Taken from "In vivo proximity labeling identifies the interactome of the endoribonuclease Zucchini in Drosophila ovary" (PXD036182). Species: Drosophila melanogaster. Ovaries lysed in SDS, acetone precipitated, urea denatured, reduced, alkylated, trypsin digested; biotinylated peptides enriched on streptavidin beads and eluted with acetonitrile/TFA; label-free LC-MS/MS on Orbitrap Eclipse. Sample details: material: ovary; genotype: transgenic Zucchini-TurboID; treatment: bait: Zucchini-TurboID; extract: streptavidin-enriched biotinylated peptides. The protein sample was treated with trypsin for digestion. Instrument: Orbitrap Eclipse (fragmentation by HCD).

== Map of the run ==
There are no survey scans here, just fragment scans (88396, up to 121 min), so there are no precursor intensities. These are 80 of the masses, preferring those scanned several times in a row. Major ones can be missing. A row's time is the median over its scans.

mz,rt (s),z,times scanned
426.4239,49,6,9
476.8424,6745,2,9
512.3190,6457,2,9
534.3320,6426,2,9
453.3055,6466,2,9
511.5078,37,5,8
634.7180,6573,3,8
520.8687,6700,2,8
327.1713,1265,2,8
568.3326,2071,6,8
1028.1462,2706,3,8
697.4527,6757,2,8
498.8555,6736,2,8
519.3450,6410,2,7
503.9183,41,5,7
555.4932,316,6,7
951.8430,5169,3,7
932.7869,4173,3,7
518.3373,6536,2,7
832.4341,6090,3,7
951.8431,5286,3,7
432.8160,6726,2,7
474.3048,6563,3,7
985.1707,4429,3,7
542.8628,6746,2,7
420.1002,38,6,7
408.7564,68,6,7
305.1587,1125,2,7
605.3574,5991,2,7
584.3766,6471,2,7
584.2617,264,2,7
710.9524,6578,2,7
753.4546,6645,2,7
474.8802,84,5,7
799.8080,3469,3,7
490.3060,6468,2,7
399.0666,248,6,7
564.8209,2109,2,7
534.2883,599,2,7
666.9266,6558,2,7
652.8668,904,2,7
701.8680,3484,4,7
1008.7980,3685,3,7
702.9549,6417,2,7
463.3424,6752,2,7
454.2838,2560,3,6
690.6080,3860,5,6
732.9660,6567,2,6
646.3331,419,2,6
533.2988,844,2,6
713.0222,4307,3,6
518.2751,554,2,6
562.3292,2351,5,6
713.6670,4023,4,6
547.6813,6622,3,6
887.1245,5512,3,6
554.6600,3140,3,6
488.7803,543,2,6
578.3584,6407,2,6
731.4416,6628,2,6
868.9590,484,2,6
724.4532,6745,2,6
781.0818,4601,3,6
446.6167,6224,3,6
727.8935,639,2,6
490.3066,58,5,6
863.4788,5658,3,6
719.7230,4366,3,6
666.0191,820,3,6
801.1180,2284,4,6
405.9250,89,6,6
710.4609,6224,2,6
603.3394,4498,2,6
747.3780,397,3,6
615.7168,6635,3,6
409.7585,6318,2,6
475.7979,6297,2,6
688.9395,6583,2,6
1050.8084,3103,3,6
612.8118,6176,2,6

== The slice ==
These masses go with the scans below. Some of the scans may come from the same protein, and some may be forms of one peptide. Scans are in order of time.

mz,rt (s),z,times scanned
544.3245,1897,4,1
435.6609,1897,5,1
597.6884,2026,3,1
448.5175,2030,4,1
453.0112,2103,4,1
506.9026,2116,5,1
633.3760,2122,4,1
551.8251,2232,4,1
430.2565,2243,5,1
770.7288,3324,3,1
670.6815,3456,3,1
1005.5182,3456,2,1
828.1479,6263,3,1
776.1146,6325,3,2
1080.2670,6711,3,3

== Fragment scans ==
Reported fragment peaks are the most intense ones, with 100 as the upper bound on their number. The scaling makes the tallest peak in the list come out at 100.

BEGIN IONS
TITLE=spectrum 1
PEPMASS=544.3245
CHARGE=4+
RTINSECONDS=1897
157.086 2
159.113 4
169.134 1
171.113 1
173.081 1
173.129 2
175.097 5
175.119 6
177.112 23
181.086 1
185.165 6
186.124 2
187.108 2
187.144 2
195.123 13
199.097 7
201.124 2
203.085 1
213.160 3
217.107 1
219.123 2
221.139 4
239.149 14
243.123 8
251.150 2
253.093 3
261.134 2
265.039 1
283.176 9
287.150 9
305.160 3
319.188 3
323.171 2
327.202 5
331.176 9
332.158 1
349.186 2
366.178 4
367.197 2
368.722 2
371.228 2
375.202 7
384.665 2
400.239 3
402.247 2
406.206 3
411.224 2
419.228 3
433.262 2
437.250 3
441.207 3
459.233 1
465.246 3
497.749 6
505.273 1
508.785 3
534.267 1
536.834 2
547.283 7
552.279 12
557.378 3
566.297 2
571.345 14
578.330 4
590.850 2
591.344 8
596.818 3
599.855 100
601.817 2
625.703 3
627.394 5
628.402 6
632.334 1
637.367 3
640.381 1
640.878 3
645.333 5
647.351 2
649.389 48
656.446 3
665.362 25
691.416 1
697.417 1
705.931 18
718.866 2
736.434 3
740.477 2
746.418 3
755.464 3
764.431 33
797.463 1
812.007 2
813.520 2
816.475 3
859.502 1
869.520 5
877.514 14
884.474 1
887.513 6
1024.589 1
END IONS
Marked peaks: 159.113 is a2+, 175.119 is y1+, 185.165 is int VI-CO, 187.108 is b2+, 213.160 is int VI, 251.150 is int IH, 253.093 is int HD, 327.202 is int LVGG, 366.178 is int IHD, 400.239 is y11+++, 402.247 is y3+, 433.262 is y12+++, 437.250 is b4+, 465.246 is int VIHD, 534.267 is b5-H2O+, 552.279 is b5+, 571.345 is y10++, 590.850 is y11-H2O++, 591.344 is y11-NH3++, 599.855 is y11++, 625.703 is y17+++, 627.394 is y5+, 637.367 is a6+, 640.381 is y12-H2O++, 640.878 is y12-NH3++, 647.351 is b6-H2O+, 649.389 is y12++, 665.362 is b6+, 697.417 is y13-NH3++, 705.931 is y13++, 736.434 is a7+, 740.477 is y6+, 746.418 is b7-H2O+, 755.464 is y14++, 764.431 is b7+, 812.007 is y15++, 859.502 is b8-H2O+, 869.520 is y16++, 877.514 is b8+
Peptide call: SVIHDIVLVGGSTRIPKVQR - 99%

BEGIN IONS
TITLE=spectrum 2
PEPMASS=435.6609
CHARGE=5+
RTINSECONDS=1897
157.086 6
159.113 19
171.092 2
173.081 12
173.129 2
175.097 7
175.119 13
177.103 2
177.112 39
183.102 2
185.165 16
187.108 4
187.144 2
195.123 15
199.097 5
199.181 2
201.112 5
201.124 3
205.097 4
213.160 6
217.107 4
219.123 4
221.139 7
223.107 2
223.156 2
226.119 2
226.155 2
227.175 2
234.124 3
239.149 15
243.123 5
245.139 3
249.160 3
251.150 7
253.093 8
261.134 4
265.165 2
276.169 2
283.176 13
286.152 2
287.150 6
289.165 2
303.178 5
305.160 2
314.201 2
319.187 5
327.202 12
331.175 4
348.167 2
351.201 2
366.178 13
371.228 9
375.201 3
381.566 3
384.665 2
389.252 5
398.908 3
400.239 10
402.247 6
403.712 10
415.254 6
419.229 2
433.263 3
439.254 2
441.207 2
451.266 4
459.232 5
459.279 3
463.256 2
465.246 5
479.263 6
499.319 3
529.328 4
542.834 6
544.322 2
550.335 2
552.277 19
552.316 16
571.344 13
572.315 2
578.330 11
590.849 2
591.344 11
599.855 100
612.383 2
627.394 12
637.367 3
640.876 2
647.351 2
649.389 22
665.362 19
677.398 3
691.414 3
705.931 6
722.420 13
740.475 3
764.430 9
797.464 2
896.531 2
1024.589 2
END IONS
The same neutral mass as scan 1, at another charge and at about the same time. Shared peaks include that scan's y5+, y6+, y10++, y11++, y11+++, y12++, y12+++ and y13++.
Marked peaks: 159.113 is a2+, 175.119 is y1+, 185.165 is int VI-CO, 187.108 is b2+, 213.160 is int VI, 223.156 is int IH-CO, 226.155 is int PK, 251.150 is int IH, 253.093 is int HD, 286.152 is y2-NH3+, 303.178 is y2+, 314.201 is y5++, 327.202 is int LVGG, 366.178 is int IHD, 400.239 is y11+++, 402.247 is y3+, 433.263 is y12+++, 465.246 is int VIHD, 479.263 is int IHDI, 499.319 is y8++, 542.834 is y9++, 544.322 is precursor++++, 552.277 is b5+, 571.344 is y10++, 590.849 is y11-H2O++, 591.344 is y11-NH3++, 599.855 is y11++, 627.394 is y5+, 637.367 is a6+, 640.876 is y12-NH3++, 647.351 is b6-H2O+, 649.389 is y12++, 665.362 is b6+, 705.931 is y13++, 740.475 is y6+, 764.430 is b7+
Peptide call: SVIHDIVLVGGSTRIPKVQR - 99%

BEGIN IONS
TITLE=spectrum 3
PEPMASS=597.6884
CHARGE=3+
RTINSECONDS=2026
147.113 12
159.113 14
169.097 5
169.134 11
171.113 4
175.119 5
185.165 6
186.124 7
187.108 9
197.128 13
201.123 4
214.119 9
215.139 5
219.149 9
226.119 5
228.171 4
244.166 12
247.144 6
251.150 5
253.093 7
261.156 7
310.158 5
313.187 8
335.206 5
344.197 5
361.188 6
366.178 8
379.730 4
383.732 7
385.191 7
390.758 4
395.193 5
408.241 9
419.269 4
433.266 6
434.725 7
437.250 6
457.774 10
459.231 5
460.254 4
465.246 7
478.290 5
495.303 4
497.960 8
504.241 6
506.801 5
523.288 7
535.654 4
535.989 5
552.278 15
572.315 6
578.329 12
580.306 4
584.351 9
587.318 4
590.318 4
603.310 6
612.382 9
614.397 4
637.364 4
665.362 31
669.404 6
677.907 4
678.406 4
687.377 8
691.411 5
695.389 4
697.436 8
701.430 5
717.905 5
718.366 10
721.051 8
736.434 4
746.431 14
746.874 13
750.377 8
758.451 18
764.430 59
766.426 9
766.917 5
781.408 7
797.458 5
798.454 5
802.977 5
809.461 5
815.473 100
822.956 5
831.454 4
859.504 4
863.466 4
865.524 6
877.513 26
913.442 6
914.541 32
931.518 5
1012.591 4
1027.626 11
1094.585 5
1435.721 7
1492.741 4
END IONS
Compared with scan 2, this peptide measures about 383.22 Da lighter. Recurring here: that scan's b2+, b5+, b6+ and b7+. Shifted by that mass, divided by the ion's charge: that scan's y5+ to 244.166 (y2+ here), y10++ to 379.730 (y7++ here), y11++ to 408.241 (y8++ here), y12++ to 457.774 (y9++ here).
Marked peaks: 147.113 is y1+, 159.113 is a2+, 169.097 is b2-H2O+, 187.108 is b2+, 214.119 is int VGG, 244.166 is y2+, 251.150 is int IH, 253.093 is int HD, 366.178 is int IHD, 379.730 is y7++, 408.241 is y8++, 437.250 is b4+, 457.774 is y9++, 465.246 is int VIHD, 497.960 is y14+++, 535.654 is y15+++, 535.989 is y15+++ M+1, 552.278 is b5+, 614.397 is y5+, 637.364 is a6+, 665.362 is b6+, 677.907 is y13++, 678.406 is y13++ M+1, 701.430 is y6+, 717.905 is b14++, 736.434 is a7+, 746.431 is y14++, 758.451 is y7+, 764.430 is b7+, 797.458 is y8-H2O+, 802.977 is y15++, 815.473 is y8+, 859.504 is b8-H2O+, 877.513 is b8+, 914.541 is y9+, 1027.626 is y10+
Peptide call: SVIHDIVLVGGSTRIPK - 99%

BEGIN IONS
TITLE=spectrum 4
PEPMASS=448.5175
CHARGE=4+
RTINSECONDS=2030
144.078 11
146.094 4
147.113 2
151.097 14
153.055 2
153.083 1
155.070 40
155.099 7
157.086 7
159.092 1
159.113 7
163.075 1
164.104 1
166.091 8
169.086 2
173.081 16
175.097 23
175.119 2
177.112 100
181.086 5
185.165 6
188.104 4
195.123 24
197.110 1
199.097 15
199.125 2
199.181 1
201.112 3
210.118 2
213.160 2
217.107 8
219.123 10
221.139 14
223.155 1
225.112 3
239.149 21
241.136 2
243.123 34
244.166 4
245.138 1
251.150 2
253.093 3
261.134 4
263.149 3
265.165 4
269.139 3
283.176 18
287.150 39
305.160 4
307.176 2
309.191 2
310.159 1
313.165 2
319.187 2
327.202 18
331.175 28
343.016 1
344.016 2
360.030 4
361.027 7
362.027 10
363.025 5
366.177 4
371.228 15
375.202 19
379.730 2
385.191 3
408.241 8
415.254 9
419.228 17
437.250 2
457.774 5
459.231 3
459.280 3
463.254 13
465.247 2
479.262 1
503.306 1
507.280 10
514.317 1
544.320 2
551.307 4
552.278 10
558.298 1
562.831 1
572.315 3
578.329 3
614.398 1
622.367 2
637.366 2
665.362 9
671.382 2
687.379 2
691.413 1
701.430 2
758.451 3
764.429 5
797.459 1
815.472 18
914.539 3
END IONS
The same neutral mass as scan 3, at another charge and at about the same time. Shared peaks include that scan's y5+, y6+, y7+, y7++, y8+, y8++, y9+ and y9++.
Marked peaks: 147.113 is y1+, 159.113 is a2+, 244.166 is y2+, 379.730 is y7++, 408.241 is y8++, 437.250 is b4+, 457.774 is y9++, 514.317 is y10++, 552.278 is b5+, 614.398 is y5+, 637.366 is a6+, 665.362 is b6+, 701.430 is y6+, 758.451 is y7+, 764.429 is b7+, 797.459 is y8-H2O+, 815.472 is y8+, 914.539 is y9+
Peptide call: SVIHDIVLVGGSTRIPK - 90%

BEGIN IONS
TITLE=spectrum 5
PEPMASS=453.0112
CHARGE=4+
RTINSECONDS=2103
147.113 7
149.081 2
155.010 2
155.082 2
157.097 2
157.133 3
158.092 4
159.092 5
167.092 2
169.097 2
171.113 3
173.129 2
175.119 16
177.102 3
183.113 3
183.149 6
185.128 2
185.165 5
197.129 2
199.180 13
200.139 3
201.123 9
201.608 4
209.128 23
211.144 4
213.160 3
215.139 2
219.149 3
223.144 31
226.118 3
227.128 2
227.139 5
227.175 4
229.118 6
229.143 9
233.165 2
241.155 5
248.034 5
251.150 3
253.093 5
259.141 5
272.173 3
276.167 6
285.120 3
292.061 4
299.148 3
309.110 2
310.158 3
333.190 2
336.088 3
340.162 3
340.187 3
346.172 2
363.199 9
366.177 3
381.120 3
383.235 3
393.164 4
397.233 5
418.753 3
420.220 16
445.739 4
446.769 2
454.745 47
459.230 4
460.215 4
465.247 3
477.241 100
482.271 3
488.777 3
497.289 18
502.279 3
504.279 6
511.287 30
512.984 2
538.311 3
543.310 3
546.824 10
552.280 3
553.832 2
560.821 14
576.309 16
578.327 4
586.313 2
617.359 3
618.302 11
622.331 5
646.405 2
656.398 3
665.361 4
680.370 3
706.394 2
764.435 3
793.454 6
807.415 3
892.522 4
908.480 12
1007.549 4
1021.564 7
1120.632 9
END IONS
Marked peaks: 157.097 is int VG, 158.092 is y1-NH3+, 175.119 is y1+, 185.165 is int VI-CO, 201.123 is a2+, 201.608 is y4-H2O++, 213.160 is int VI, 229.118 is b2+, 251.150 is int IH, 253.093 is int HD, 259.141 is y2-NH3+, 276.167 is y2+, 340.187 is b3-NH3+, 346.172 is y3-NH3+, 363.199 is y3+, 366.177 is int IHD, 397.233 is b7++, 420.220 is y4+, 445.739 is b8-H2O++, 454.745 is b8++, 459.230 is y5-H2O+, 460.215 is y5-NH3+, 465.247 is int VIHD, 477.241 is y5+, 502.279 is b9-H2O++, 511.287 is b9++, 543.310 is b5+, 560.821 is b10++, 576.309 is y6+, 617.359 is b11++, 656.398 is b6+, 793.454 is b7+, 908.480 is b8+, 1021.564 is b9+, 1120.632 is b10+
Peptide call: LDKSVIHDIVLVGGSTR - 99%

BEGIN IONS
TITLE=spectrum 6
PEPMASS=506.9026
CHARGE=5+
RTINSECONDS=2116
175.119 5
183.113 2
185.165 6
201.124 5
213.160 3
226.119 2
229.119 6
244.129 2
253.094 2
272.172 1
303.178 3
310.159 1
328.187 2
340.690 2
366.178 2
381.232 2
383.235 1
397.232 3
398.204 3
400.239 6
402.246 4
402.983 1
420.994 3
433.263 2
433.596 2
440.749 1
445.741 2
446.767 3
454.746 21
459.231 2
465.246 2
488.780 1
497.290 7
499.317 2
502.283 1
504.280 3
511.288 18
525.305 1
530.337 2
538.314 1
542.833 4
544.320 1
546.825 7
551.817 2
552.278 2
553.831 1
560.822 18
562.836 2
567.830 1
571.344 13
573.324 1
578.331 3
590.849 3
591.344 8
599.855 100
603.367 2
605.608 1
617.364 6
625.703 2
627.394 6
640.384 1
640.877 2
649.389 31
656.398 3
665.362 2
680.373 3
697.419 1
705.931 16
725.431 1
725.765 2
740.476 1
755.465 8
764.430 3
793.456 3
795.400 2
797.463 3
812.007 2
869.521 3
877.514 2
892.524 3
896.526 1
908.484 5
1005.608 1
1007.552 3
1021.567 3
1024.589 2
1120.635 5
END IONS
Relative to scan 1, the neutral mass is about 356.21 Da heavier. Shared peaks include that scan's y11+++, y12++, y12+++, y13++, y14++, y15++, y16++ and y17+++. Moved by the same mass: scan 1's b4+ to 793.456 (b7+ here), b5+ to 908.484 (b8+ here), b6+ to 1021.567 (b9+ here), b7+ to 1120.635 (b10+ here).
Marked peaks: 175.119 is y1+, 185.165 is int VI-CO, 201.124 is a2+, 213.160 is int VI, 229.119 is b2+, 244.129 is int DK, 253.094 is int HD, 303.178 is y2+, 328.187 is int DIV, 366.178 is int IHD, 381.232 is y10+++, 397.232 is b7++, 400.239 is y11+++, 402.246 is y3+, 433.263 is y12+++, 433.596 is y12+++ M+1, 445.741 is b8-H2O++, 454.746 is b8++, 465.246 is int VIHD, 499.317 is y8++, 502.283 is b9-H2O++, 511.288 is b9++, 525.305 is b5-H2O+, 530.337 is y4+, 542.833 is y9++, 551.817 is b10-H2O++, 560.822 is b10++, 562.836 is y10-NH3++, 571.344 is y10++, 590.849 is y11-H2O++, 591.344 is y11-NH3++, 599.855 is y11++, 617.364 is b11++, 625.703 is y17+++, 627.394 is y5+, 640.384 is y12-H2O++, 640.877 is y12-NH3++, 649.389 is y12++, 656.398 is b6+, 697.419 is y13-NH3++, 705.931 is y13++, 725.431 is y20+++, 725.765 is y20+++ M+1, 740.476 is y6+, 755.465 is y14++, 793.456 is b7+, 812.007 is y15++, 869.521 is y16++, 908.484 is b8+, 1021.567 is b9+, 1120.635 is b10+
Peptide call: LDKSVIHDIVLVGGSTRIPKVQR - 99%

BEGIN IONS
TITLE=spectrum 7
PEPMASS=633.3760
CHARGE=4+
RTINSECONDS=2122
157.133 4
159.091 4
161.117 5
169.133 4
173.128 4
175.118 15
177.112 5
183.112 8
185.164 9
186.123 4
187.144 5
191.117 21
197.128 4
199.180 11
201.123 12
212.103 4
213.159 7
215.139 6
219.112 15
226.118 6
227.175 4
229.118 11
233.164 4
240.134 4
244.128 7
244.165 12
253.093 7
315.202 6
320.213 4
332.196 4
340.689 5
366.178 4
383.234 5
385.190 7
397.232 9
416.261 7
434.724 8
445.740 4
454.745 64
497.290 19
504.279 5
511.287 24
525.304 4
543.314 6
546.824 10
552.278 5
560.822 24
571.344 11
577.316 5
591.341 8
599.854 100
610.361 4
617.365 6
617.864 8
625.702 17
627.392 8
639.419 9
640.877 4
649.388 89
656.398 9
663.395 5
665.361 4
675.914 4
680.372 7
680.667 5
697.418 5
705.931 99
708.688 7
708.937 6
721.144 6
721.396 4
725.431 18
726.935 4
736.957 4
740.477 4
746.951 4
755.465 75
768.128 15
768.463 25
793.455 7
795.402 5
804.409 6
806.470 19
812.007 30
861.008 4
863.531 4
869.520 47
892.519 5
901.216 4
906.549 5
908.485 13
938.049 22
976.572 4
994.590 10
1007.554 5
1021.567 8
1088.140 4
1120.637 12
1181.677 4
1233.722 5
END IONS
Same neutral mass as scan 6, at another charge and at about the same time. Shared peaks include that scan's y11++, y12++, y13++, y14++, y15++, y16++, y17+++ and y20+++.
Marked peaks: 175.118 is y1+, 185.164 is int VI-CO, 201.123 is a2+, 213.159 is int VI, 229.118 is b2+, 244.128 is int DK, 253.093 is int HD, 315.202 is int KSV, 366.178 is int IHD, 397.232 is b7++, 445.740 is b8-H2O++, 454.745 is b8++, 511.287 is b9++, 525.304 is b5-H2O+, 543.314 is b5+, 560.822 is b10++, 571.344 is y10++, 591.341 is y11-NH3++, 599.854 is y11++, 610.361 is y5-NH3+, 617.365 is b11++, 617.864 is b11++ M+1, 625.702 is y17+++, 627.392 is y5+, 640.877 is y12-NH3++, 649.388 is y12++, 656.398 is b6+, 663.395 is y18+++, 697.418 is y13-NH3++, 705.931 is y13++, 725.431 is y20+++, 740.477 is y6+, 746.951 is y14-NH3++, 755.465 is y14++, 768.128 is y21+++, 768.463 is y21+++ M+1, 793.455 is b7+, 806.470 is y22+++, 812.007 is y15++, 861.008 is y16-NH3++, 869.520 is y16++, 908.485 is b8+, 938.049 is y17++, 994.590 is y18++, 1021.567 is b9+, 1120.637 is b10+, 1181.677 is y11-NH3+, 1233.722 is b11+
Peptide call: LDKSVIHDIVLVGGSTRIPKVQR - 99%

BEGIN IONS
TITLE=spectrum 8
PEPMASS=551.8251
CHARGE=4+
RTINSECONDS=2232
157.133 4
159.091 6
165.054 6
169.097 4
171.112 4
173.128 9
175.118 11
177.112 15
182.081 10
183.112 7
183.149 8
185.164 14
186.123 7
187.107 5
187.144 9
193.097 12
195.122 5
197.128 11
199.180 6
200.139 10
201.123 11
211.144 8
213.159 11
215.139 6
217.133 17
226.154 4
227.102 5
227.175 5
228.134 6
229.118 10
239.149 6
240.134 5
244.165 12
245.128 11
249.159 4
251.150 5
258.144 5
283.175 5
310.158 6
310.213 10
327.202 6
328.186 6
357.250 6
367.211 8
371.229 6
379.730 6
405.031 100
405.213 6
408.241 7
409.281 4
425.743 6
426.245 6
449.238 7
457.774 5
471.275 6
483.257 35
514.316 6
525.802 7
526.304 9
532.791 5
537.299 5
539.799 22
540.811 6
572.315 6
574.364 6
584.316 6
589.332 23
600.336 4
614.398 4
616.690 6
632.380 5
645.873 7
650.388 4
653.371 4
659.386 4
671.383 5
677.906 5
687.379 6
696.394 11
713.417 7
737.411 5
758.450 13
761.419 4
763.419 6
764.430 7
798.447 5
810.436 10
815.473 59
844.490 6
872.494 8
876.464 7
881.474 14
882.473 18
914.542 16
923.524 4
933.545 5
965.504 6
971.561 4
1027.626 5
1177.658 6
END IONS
Marked peaks: 201.123 is a2+, 226.154 is y2-H2O+, 229.118 is b2+, 244.165 is y2+, 327.202 is int LVGG, 328.186 is int DIV, 357.250 is y3+, 379.730 is y7++, 408.241 is y8++, 425.743 is b7++, 426.245 is b7++ M+1, 457.774 is y9++, 483.257 is b8++, 514.316 is y10++, 539.799 is b9++, 589.332 is b10++, 600.336 is b5+, 614.398 is y5+, 645.873 is b11++, 659.386 is y18+++, 677.906 is y13++, 696.394 is b6-NH3+, 713.417 is b6+, 758.450 is y7+, 798.447 is y8-NH3+, 815.473 is y8+, 914.542 is y9+, 965.504 is b8+, 1027.626 is y10+, 1177.658 is b10+
Peptide call: LDK(+57.02)SVIHDIVLVGGSTRIPK - 40%; alternatively (+57.02)-LDKSVIHDIVLVGGSTRIPK - 20%; alternatively another sequence or form - 40%

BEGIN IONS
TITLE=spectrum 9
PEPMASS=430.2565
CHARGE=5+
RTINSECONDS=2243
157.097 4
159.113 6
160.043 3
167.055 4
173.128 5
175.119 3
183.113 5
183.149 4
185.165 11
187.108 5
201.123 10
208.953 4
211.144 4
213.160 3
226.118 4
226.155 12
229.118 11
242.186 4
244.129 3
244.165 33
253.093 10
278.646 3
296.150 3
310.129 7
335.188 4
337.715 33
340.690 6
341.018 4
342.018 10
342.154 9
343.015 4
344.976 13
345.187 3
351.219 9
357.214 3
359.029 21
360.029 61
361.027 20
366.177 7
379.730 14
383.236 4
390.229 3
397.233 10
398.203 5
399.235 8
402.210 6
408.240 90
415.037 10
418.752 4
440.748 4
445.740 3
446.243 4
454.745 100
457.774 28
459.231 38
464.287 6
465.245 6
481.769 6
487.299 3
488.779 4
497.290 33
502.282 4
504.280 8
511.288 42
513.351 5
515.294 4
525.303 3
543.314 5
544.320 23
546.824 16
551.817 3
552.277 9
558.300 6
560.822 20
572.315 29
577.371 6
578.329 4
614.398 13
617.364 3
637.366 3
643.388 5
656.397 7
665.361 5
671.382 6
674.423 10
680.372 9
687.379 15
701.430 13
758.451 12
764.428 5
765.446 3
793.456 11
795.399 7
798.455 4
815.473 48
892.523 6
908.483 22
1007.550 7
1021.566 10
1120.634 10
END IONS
Relative to scan 5, this peptide measures about 338.23 Da heavier. Shared peaks include scan 5's b7++, b8+, b8++, b9+, b9++, b10+, b10++ and b11++. Moved by the same mass: that scan's y1+ to 513.351 (y4+ here), y2+ to 614.398 (y5+ here), y3+ to 701.430 (y6+ here), y4+ to 758.451 (y7+ here), y5+ to 815.473 (y8+ here).
Marked peaks: 157.097 is int VG, 159.113 is int SV-CO, 183.149 is int IP-CO, 185.165 is int VI-CO, 187.108 is int SV, 201.123 is a2+, 211.144 is int IP, 213.160 is int VI, 226.155 is y2-H2O+, 229.118 is b2+, 244.129 is int DK, 244.165 is y2+, 253.093 is int HD, 345.187 is int STR, 351.219 is y6++, 357.214 is b3+, 366.177 is int IHD, 379.730 is y7++, 397.233 is b7++, 399.235 is y8-H2O++, 402.210 is int GSTR, 408.240 is y8++, 445.740 is b8-H2O++, 446.243 is b8-H2O++ M+1, 454.745 is b8++, 457.774 is y9++, 465.245 is int VIHD, 502.282 is b9-H2O++, 511.288 is b9++, 513.351 is y4+, 525.303 is b5-H2O+, 543.314 is b5+, 551.817 is b10-H2O++, 560.822 is b10++, 614.398 is y5+, 617.364 is b11++, 656.397 is b6+, 701.430 is y6+, 758.451 is y7+, 793.456 is b7+, 815.473 is y8+, 908.483 is b8+, 1021.566 is b9+, 1120.634 is b10+
Peptide call: LDKSVIHDIVLVGGSTRIPK - 99%

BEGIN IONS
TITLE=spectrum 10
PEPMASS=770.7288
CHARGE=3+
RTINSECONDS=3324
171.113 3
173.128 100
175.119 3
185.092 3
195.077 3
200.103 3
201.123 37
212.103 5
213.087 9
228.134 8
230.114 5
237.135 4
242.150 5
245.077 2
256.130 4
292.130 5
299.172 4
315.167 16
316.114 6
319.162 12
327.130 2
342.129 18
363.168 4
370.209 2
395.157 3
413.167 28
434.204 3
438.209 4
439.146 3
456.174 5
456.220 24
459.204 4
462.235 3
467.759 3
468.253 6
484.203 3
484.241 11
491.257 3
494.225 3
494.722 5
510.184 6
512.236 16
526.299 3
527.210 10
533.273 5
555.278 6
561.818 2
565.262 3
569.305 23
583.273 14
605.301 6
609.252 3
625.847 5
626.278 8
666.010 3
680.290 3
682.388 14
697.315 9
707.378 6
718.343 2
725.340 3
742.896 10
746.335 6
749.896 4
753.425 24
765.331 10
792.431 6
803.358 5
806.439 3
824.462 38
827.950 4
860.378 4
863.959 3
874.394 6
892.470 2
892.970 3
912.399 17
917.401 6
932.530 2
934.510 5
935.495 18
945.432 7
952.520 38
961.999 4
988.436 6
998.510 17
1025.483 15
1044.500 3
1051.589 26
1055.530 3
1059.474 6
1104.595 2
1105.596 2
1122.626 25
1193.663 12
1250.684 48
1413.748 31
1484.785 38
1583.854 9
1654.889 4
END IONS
Marked peaks: 171.113 is int AV, 173.128 is a2+, 185.092 is int PD-CO, 200.103 is int QA, 201.123 is b2+, 212.103 is int NP, 213.087 is int PD, 228.134 is int IN, 242.150 is int AVA, 245.077 is int DE, 292.130 is int AYG, 299.172 is int AVQ, 315.167 is b3+, 316.114 is int DEA, 319.162 is y3+, 327.130 is int NPD, 342.129 is int PDE, 363.168 is int AYGA, 370.209 is int AAVQ, 413.167 is int PDEA, 438.209 is y4-H2O+, 456.174 is int NPDE, 456.220 is y4+, 467.759 is y9-H2O++, 468.253 is y9-NH3++, 512.236 is int PDEAV, 526.299 is y10++, 561.818 is y11++, 569.305 is y5+, 583.273 is int PDEAVA, 625.847 is y13++, 666.010 is y20+++, 682.388 is y6+, 707.378 is y14++, 742.896 is y15++, 753.425 is y7+, 792.431 is y16++, 824.462 is y8+, 827.950 is y17++, 892.470 is y18++, 892.970 is y18++ M+1, 934.510 is y9-H2O+, 935.495 is y9-NH3+, 952.520 is y9+, 998.510 is y20++, 1051.589 is y10+, 1055.530 is y21++, 1105.596 is y11-NH3+, 1122.626 is y11+, 1193.663 is y12+, 1250.684 is y13+, 1413.748 is y14+, 1484.785 is y15+, 1583.854 is y16+, 1654.889 is y17+
Peptide call: SINPDEAVAYGAAVQAAILHGDK - 99%

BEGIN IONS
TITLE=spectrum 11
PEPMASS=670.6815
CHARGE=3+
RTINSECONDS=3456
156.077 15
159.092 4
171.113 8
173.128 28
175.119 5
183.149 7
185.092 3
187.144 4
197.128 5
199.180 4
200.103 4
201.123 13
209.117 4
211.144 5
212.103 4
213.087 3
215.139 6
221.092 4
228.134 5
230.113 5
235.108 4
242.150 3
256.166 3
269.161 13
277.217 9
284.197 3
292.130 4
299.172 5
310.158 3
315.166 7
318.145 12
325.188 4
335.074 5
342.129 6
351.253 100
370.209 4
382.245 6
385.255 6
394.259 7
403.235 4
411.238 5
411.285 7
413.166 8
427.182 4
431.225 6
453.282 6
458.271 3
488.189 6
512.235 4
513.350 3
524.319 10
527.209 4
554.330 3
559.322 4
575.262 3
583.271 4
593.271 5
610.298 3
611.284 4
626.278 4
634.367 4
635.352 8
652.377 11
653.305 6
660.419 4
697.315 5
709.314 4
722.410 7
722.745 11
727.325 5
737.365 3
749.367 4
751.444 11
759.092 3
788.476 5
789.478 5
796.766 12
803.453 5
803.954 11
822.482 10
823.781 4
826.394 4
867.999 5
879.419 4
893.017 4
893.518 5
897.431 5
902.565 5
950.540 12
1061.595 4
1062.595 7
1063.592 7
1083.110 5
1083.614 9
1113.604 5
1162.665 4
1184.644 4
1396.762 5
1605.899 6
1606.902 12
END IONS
Against scan 10, this peptide measures about 300.14 Da lighter. Recurring here: that scan's b2+ and b3+. Shifted by that mass: scan 10's y4+ to 156.077 (y1+ here), y5+ to 269.161 (y2+ here), y6+ to 382.245 (y3+ here), y7+ to 453.282 (y4+ here), y8+ to 524.319 (y5+ here).
Marked peaks: 156.077 is y1+, 173.128 is a2+, 200.103 is int GAA, 201.123 is b2+, 242.150 is int AVA, 256.166 is int AAI, 269.161 is y2+, 292.130 is int AYG, 299.172 is int AVQ, 315.166 is b3+, 325.188 is int INP, 342.129 is int PDE, 370.209 is int AAVQ, 382.245 is y3+, 403.235 is y8-NH3++, 413.166 is int PDEA, 453.282 is y4+, 512.235 is int PDEAV, 524.319 is y5+, 583.271 is int PDEAVA, 635.352 is y6-NH3+, 652.377 is y6+, 709.314 is b7-H2O+, 727.325 is b7+, 751.444 is y7+, 822.482 is y8+, 826.394 is b8+, 879.419 is b9-H2O+, 893.518 is y9+, 897.431 is b9+, 950.540 is y10+, 1113.604 is y11+, 1184.644 is y12+
Peptide call: SINPDEAVAYGAAVQAAILH - 99%

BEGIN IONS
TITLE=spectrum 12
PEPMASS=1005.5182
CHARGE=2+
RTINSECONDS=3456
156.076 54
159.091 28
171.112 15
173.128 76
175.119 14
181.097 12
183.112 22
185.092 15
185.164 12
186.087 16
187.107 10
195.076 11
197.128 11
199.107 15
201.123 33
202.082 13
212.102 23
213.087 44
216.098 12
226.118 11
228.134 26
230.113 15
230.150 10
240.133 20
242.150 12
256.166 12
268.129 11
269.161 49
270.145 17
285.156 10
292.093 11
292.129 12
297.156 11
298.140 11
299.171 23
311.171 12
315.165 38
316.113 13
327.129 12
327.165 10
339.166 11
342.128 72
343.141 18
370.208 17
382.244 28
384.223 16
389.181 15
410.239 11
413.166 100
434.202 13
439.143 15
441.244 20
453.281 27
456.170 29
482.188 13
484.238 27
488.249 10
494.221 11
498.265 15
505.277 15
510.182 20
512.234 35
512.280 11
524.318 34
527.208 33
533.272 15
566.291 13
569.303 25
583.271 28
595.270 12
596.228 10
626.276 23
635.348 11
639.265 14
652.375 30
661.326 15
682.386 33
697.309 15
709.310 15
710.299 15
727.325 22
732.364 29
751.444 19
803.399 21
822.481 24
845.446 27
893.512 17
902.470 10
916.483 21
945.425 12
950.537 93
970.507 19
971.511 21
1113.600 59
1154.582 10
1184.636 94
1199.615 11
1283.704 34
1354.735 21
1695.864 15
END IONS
Same neutral mass as scan 11, in a different charge state and at about the same time. Shared peaks include scan 11's y5+, y6+, y7+, y8+, y9+, y10+, y11+ and y12+.
Marked peaks: 156.076 is y1+, 173.128 is a2+, 183.112 is b2-H2O+, 201.123 is b2+, 242.150 is int AVA, 256.166 is int AAI, 269.161 is y2+, 292.129 is int AYG, 297.156 is b3-H2O+, 298.140 is b3-NH3+, 299.171 is int AVQ, 315.165 is b3+, 316.113 is int DEA, 327.129 is int NPD, 342.128 is int PDE, 370.208 is int AAVQ, 382.244 is y3+, 384.223 is int QAAI, 413.166 is int PDEA, 453.281 is y4+, 456.170 is int NPDE, 512.234 is int PDEAV, 524.318 is y5+, 583.271 is int PDEAVA, 635.348 is y6-NH3+, 639.265 is b6-NH3+, 652.375 is y6+, 709.310 is b7-H2O+, 710.299 is b7-NH3+, 727.325 is b7+, 751.444 is y7+, 822.481 is y8+, 893.512 is y9+, 950.537 is y10+, 1113.600 is y11+, 1184.636 is y12+, 1283.704 is y13+, 1354.735 is y14+, 1695.864 is y17+
Peptide call: SINPDEAVAYGAAVQAAILH - 99%

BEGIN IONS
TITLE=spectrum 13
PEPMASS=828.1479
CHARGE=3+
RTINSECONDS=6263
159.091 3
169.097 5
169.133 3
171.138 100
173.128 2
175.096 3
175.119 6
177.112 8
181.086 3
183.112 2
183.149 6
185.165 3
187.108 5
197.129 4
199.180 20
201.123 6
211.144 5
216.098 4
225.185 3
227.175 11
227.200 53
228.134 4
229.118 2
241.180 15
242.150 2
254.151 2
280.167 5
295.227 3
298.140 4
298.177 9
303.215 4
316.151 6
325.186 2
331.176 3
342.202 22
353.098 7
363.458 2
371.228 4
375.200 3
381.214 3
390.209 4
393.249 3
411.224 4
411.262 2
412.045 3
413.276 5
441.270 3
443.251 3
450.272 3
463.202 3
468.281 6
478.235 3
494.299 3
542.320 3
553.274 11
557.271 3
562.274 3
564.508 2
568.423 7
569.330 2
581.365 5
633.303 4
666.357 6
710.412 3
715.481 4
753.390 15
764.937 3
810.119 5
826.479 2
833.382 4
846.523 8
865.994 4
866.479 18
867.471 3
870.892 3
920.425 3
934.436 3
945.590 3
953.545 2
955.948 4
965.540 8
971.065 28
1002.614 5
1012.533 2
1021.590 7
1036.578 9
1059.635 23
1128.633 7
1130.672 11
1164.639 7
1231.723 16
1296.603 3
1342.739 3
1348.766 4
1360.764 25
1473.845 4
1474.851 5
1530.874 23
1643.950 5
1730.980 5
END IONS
Marked peaks: 175.119 is y1+, 199.180 is a2+, 227.175 is b2+, 280.167 is int VTP-H2O, 298.140 is int DVT-H2O, 298.177 is int VTP, 303.215 is y2+, 316.151 is int DVT, 342.202 is b3+, 371.228 is int LSLG, 411.262 is int VTPL, 413.276 is a4+, 441.270 is b4+, 468.281 is int PLSLG, 542.320 is b5+, 581.365 is int PLSLGI, 715.481 is y6+, 846.523 is y7+, 865.994 is y17++, 945.590 is y8+, 971.065 is y19++, 1002.614 is y9+, 1021.590 is y20++, 1059.635 is y10+, 1128.633 is y22++, 1130.672 is y11+, 1231.723 is y12+, 1342.739 is y13-H2O+, 1360.764 is y13+, 1473.845 is y14+, 1474.851 is y14+ M+1, 1530.874 is y15+, 1643.950 is y16+, 1730.980 is y17+
Peptide call: LLDVTPLSLGIETAGGVMSVLIKR - 99%

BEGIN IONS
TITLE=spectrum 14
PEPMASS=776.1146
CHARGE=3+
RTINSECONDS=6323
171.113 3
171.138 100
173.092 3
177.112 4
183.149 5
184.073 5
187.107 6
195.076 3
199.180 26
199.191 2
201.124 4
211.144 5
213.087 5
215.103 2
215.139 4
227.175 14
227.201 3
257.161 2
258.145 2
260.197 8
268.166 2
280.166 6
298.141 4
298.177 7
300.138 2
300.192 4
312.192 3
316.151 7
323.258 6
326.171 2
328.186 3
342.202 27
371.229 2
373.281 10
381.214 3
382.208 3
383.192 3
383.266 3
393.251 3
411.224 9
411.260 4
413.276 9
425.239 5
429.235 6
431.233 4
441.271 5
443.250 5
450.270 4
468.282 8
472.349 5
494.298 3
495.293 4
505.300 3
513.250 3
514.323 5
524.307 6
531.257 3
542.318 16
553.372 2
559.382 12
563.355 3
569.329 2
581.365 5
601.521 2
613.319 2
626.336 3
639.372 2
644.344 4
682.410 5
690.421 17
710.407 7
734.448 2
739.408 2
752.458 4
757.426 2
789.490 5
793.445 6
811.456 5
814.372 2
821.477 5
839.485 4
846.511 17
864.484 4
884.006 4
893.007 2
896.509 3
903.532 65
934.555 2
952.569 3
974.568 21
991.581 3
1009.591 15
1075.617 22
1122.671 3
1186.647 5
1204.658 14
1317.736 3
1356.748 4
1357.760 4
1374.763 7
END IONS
Compared with scan 13, this peptide measures about 156.10 Da lighter. The peaks in common include that scan's b2+, b3+, b4+ and b5+. Shifted by that mass: that scan's y6+ to 559.382 (y5+ here), y7+ to 690.421 (y6+ here), y8+ to 789.490 (y7+ here), y9+ to 846.511 (y8+ here), y10+ to 903.532 (y9+ here).
Marked peaks: 171.113 is int LG, 173.092 is int TA, 183.149 is int PL-CO, 187.107 is int SV, 199.180 is a2+, 201.124 is int VT, 211.144 is int PL, 215.103 is int DV, 227.175 is b2+, 258.145 is int SLG, 260.197 is y2+, 280.166 is int VTP-H2O, 298.141 is int DVT-H2O, 298.177 is int VTP, 300.192 is int SVL, 312.192 is int TPL, 316.151 is int DVT, 328.186 is int LDV, 342.202 is b3+, 371.229 is int LSLG, 373.281 is y3+, 411.260 is int VTPL, 413.276 is a4+, 429.235 is int LDVT, 431.233 is int MSVL, 441.271 is b4+, 468.282 is int PLSLG, 472.349 is y4+, 514.323 is a5+, 524.307 is b5-H2O+, 542.318 is b5+, 559.382 is y5+, 581.365 is int PLSLGI, 639.372 is b6+, 690.421 is y6+, 734.448 is b7-H2O+, 752.458 is b7+, 789.490 is y7+, 821.477 is b8-H2O+, 839.485 is b8+, 846.511 is y8+, 884.006 is y18-H2O++, 893.007 is y18++, 903.532 is y9+, 934.555 is b9-H2O+, 952.569 is b9+, 974.568 is y10+, 991.581 is b10-H2O+, 1009.591 is b10+, 1075.617 is y11+, 1122.671 is b11+, 1186.647 is y12-H2O+, 1204.658 is y12+, 1317.736 is y13+, 1356.748 is y14-H2O+, 1357.760 is y14-H2O+ M+1, 1374.763 is y14+
Peptide call: LLDVTPLSLGIETAGGVMSVLIK - 99%

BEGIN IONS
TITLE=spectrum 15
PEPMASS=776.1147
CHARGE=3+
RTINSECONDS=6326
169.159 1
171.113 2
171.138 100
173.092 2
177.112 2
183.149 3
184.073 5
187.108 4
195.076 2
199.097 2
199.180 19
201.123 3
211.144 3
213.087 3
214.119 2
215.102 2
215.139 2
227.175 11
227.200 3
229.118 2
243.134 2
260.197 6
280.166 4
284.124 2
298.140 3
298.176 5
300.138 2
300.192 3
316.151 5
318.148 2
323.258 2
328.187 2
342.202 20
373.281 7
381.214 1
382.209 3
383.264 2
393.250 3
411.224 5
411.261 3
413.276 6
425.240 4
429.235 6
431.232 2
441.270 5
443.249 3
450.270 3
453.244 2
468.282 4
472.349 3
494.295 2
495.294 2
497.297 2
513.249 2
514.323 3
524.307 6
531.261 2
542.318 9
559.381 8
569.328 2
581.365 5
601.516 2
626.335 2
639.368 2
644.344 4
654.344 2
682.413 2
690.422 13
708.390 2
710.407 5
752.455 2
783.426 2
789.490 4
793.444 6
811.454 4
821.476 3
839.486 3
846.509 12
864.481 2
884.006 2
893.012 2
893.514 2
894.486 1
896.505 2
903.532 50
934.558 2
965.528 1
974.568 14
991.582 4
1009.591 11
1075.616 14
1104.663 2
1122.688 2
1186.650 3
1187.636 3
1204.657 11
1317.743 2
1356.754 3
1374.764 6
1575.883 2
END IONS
The same precursor as scan 14 and at about the same time. Recurring here: that scan's y8+, y9+, y10+, y11+, y12+, y13+, y14+ and y18++.
Marked peaks: 171.113 is int LG, 173.092 is int TA, 183.149 is int PL-CO, 187.108 is int SV, 199.180 is a2+, 201.123 is int VT, 211.144 is int PL, 214.119 is int GGV, 215.102 is int DV, 215.139 is int IE-CO, 227.175 is b2+, 229.118 is int LD, 243.134 is int IE, 260.197 is y2+, 280.166 is int VTP-H2O, 298.140 is int DVT-H2O, 298.176 is int VTP, 300.138 is int VMS-H2O, 300.192 is int SVL, 316.151 is int DVT, 318.148 is int VMS, 328.187 is int LDV, 342.202 is b3+, 373.281 is y3+, 411.261 is int VTPL, 413.276 is a4+, 429.235 is int LDVT, 431.232 is int MSVL, 441.270 is b4+, 468.282 is int PLSLG, 472.349 is y4+, 514.323 is a5+, 524.307 is b5-H2O+, 542.318 is b5+, 559.381 is y5+, 581.365 is int PLSLGI, 639.368 is b6+, 690.422 is y6+, 752.455 is b7+, 789.490 is y7+, 821.476 is b8-H2O+, 839.486 is b8+, 846.509 is y8+, 884.006 is y18-H2O++, 893.012 is y18++, 893.514 is y18++ M+1, 903.532 is y9+, 934.558 is b9-H2O+, 974.568 is y10+, 991.582 is b10-H2O+, 1009.591 is b10+, 1075.616 is y11+, 1104.663 is b11-H2O+, 1186.650 is y12-H2O+, 1187.636 is y12-NH3+, 1204.657 is y12+, 1317.743 is y13+, 1356.754 is y14-H2O+, 1374.764 is y14+
Peptide call: LLDVTPLSLGIETAGGVMSVLIK - 99%

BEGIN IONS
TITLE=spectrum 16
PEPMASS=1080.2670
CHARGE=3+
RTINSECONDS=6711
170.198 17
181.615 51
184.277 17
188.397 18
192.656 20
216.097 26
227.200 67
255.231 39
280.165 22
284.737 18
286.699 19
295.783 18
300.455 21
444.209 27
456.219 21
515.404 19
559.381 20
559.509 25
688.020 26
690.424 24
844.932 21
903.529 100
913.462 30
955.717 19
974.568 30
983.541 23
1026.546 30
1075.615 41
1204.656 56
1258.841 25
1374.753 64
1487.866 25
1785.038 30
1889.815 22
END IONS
Relative to scan 15, the neutral mass is about 912.46 Da heavier. The peaks in common include scan 15's y5+, y6+, y9+, y10+, y11+, y12+ and y14+.
Marked peaks: 216.097 is b2+, 444.209 is b4+, 559.381 is y5+, 690.424 is y6+, 903.529 is y9+, 913.462 is b8+, 974.568 is y10+, 1026.546 is b9+, 1075.615 is y11+, 1204.656 is y12+, 1374.753 is y14+
Peptide call: SQEVQDLLLLDVTPLSLGIETAGGVMSVLIK - 90%

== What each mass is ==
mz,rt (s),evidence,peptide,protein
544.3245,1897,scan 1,SVIHDIVLVGGSTRIPKVQR,Hsc70-4
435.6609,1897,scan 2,SVIHDIVLVGGSTRIPKVQR,Hsc70-4
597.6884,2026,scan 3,SVIHDIVLVGGSTRIPK,Hsc70-4
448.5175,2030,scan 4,SVIHDIVLVGGSTRIPK,Hsc70-4
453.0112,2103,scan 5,LDKSVIHDIVLVGGSTR,Hsc70-4
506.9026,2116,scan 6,LDKSVIHDIVLVGGSTRIPKVQR,Hsc70-4
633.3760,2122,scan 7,LDKSVIHDIVLVGGSTRIPKVQR,Hsc70-4
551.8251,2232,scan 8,LDK(+57.02)SVIHDIVLVGGSTRIPK (only a guess),"Hsc70-4, if the peptide is right"
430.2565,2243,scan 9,LDKSVIHDIVLVGGSTRIPK,Hsc70-4
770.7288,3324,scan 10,SINPDEAVAYGAAVQAAILHGDK,Hsc70-4 (or a close relative)
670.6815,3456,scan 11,SINPDEAVAYGAAVQAAILH,Hsc70-4 (or a close relative)
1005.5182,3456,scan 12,SINPDEAVAYGAAVQAAILH,Hsc70-4 (or a close relative)
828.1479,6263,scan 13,LLDVTPLSLGIETAGGVMSVLIKR,Hsc70-4
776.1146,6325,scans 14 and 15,LLDVTPLSLGIETAGGVMSVLIK,Hsc70-4
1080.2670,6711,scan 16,SQEVQDLLLLDVTPLSLGIETAGGVMSVLIK,Hsc70-4

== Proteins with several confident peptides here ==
- Scans 1, 2, 3, 4, 5, 6, 7, 9, 10, 11, 12, 13, 14, 15 and 16: 10 peptides of Heat shock 70 kDa protein cognate 4 (Hsc70-4, P11147). These scans cover residues 326-348 and 362-416 of its 651 residues. 2 of the peptides could also come from a close relative. Scan 8 may belong here too.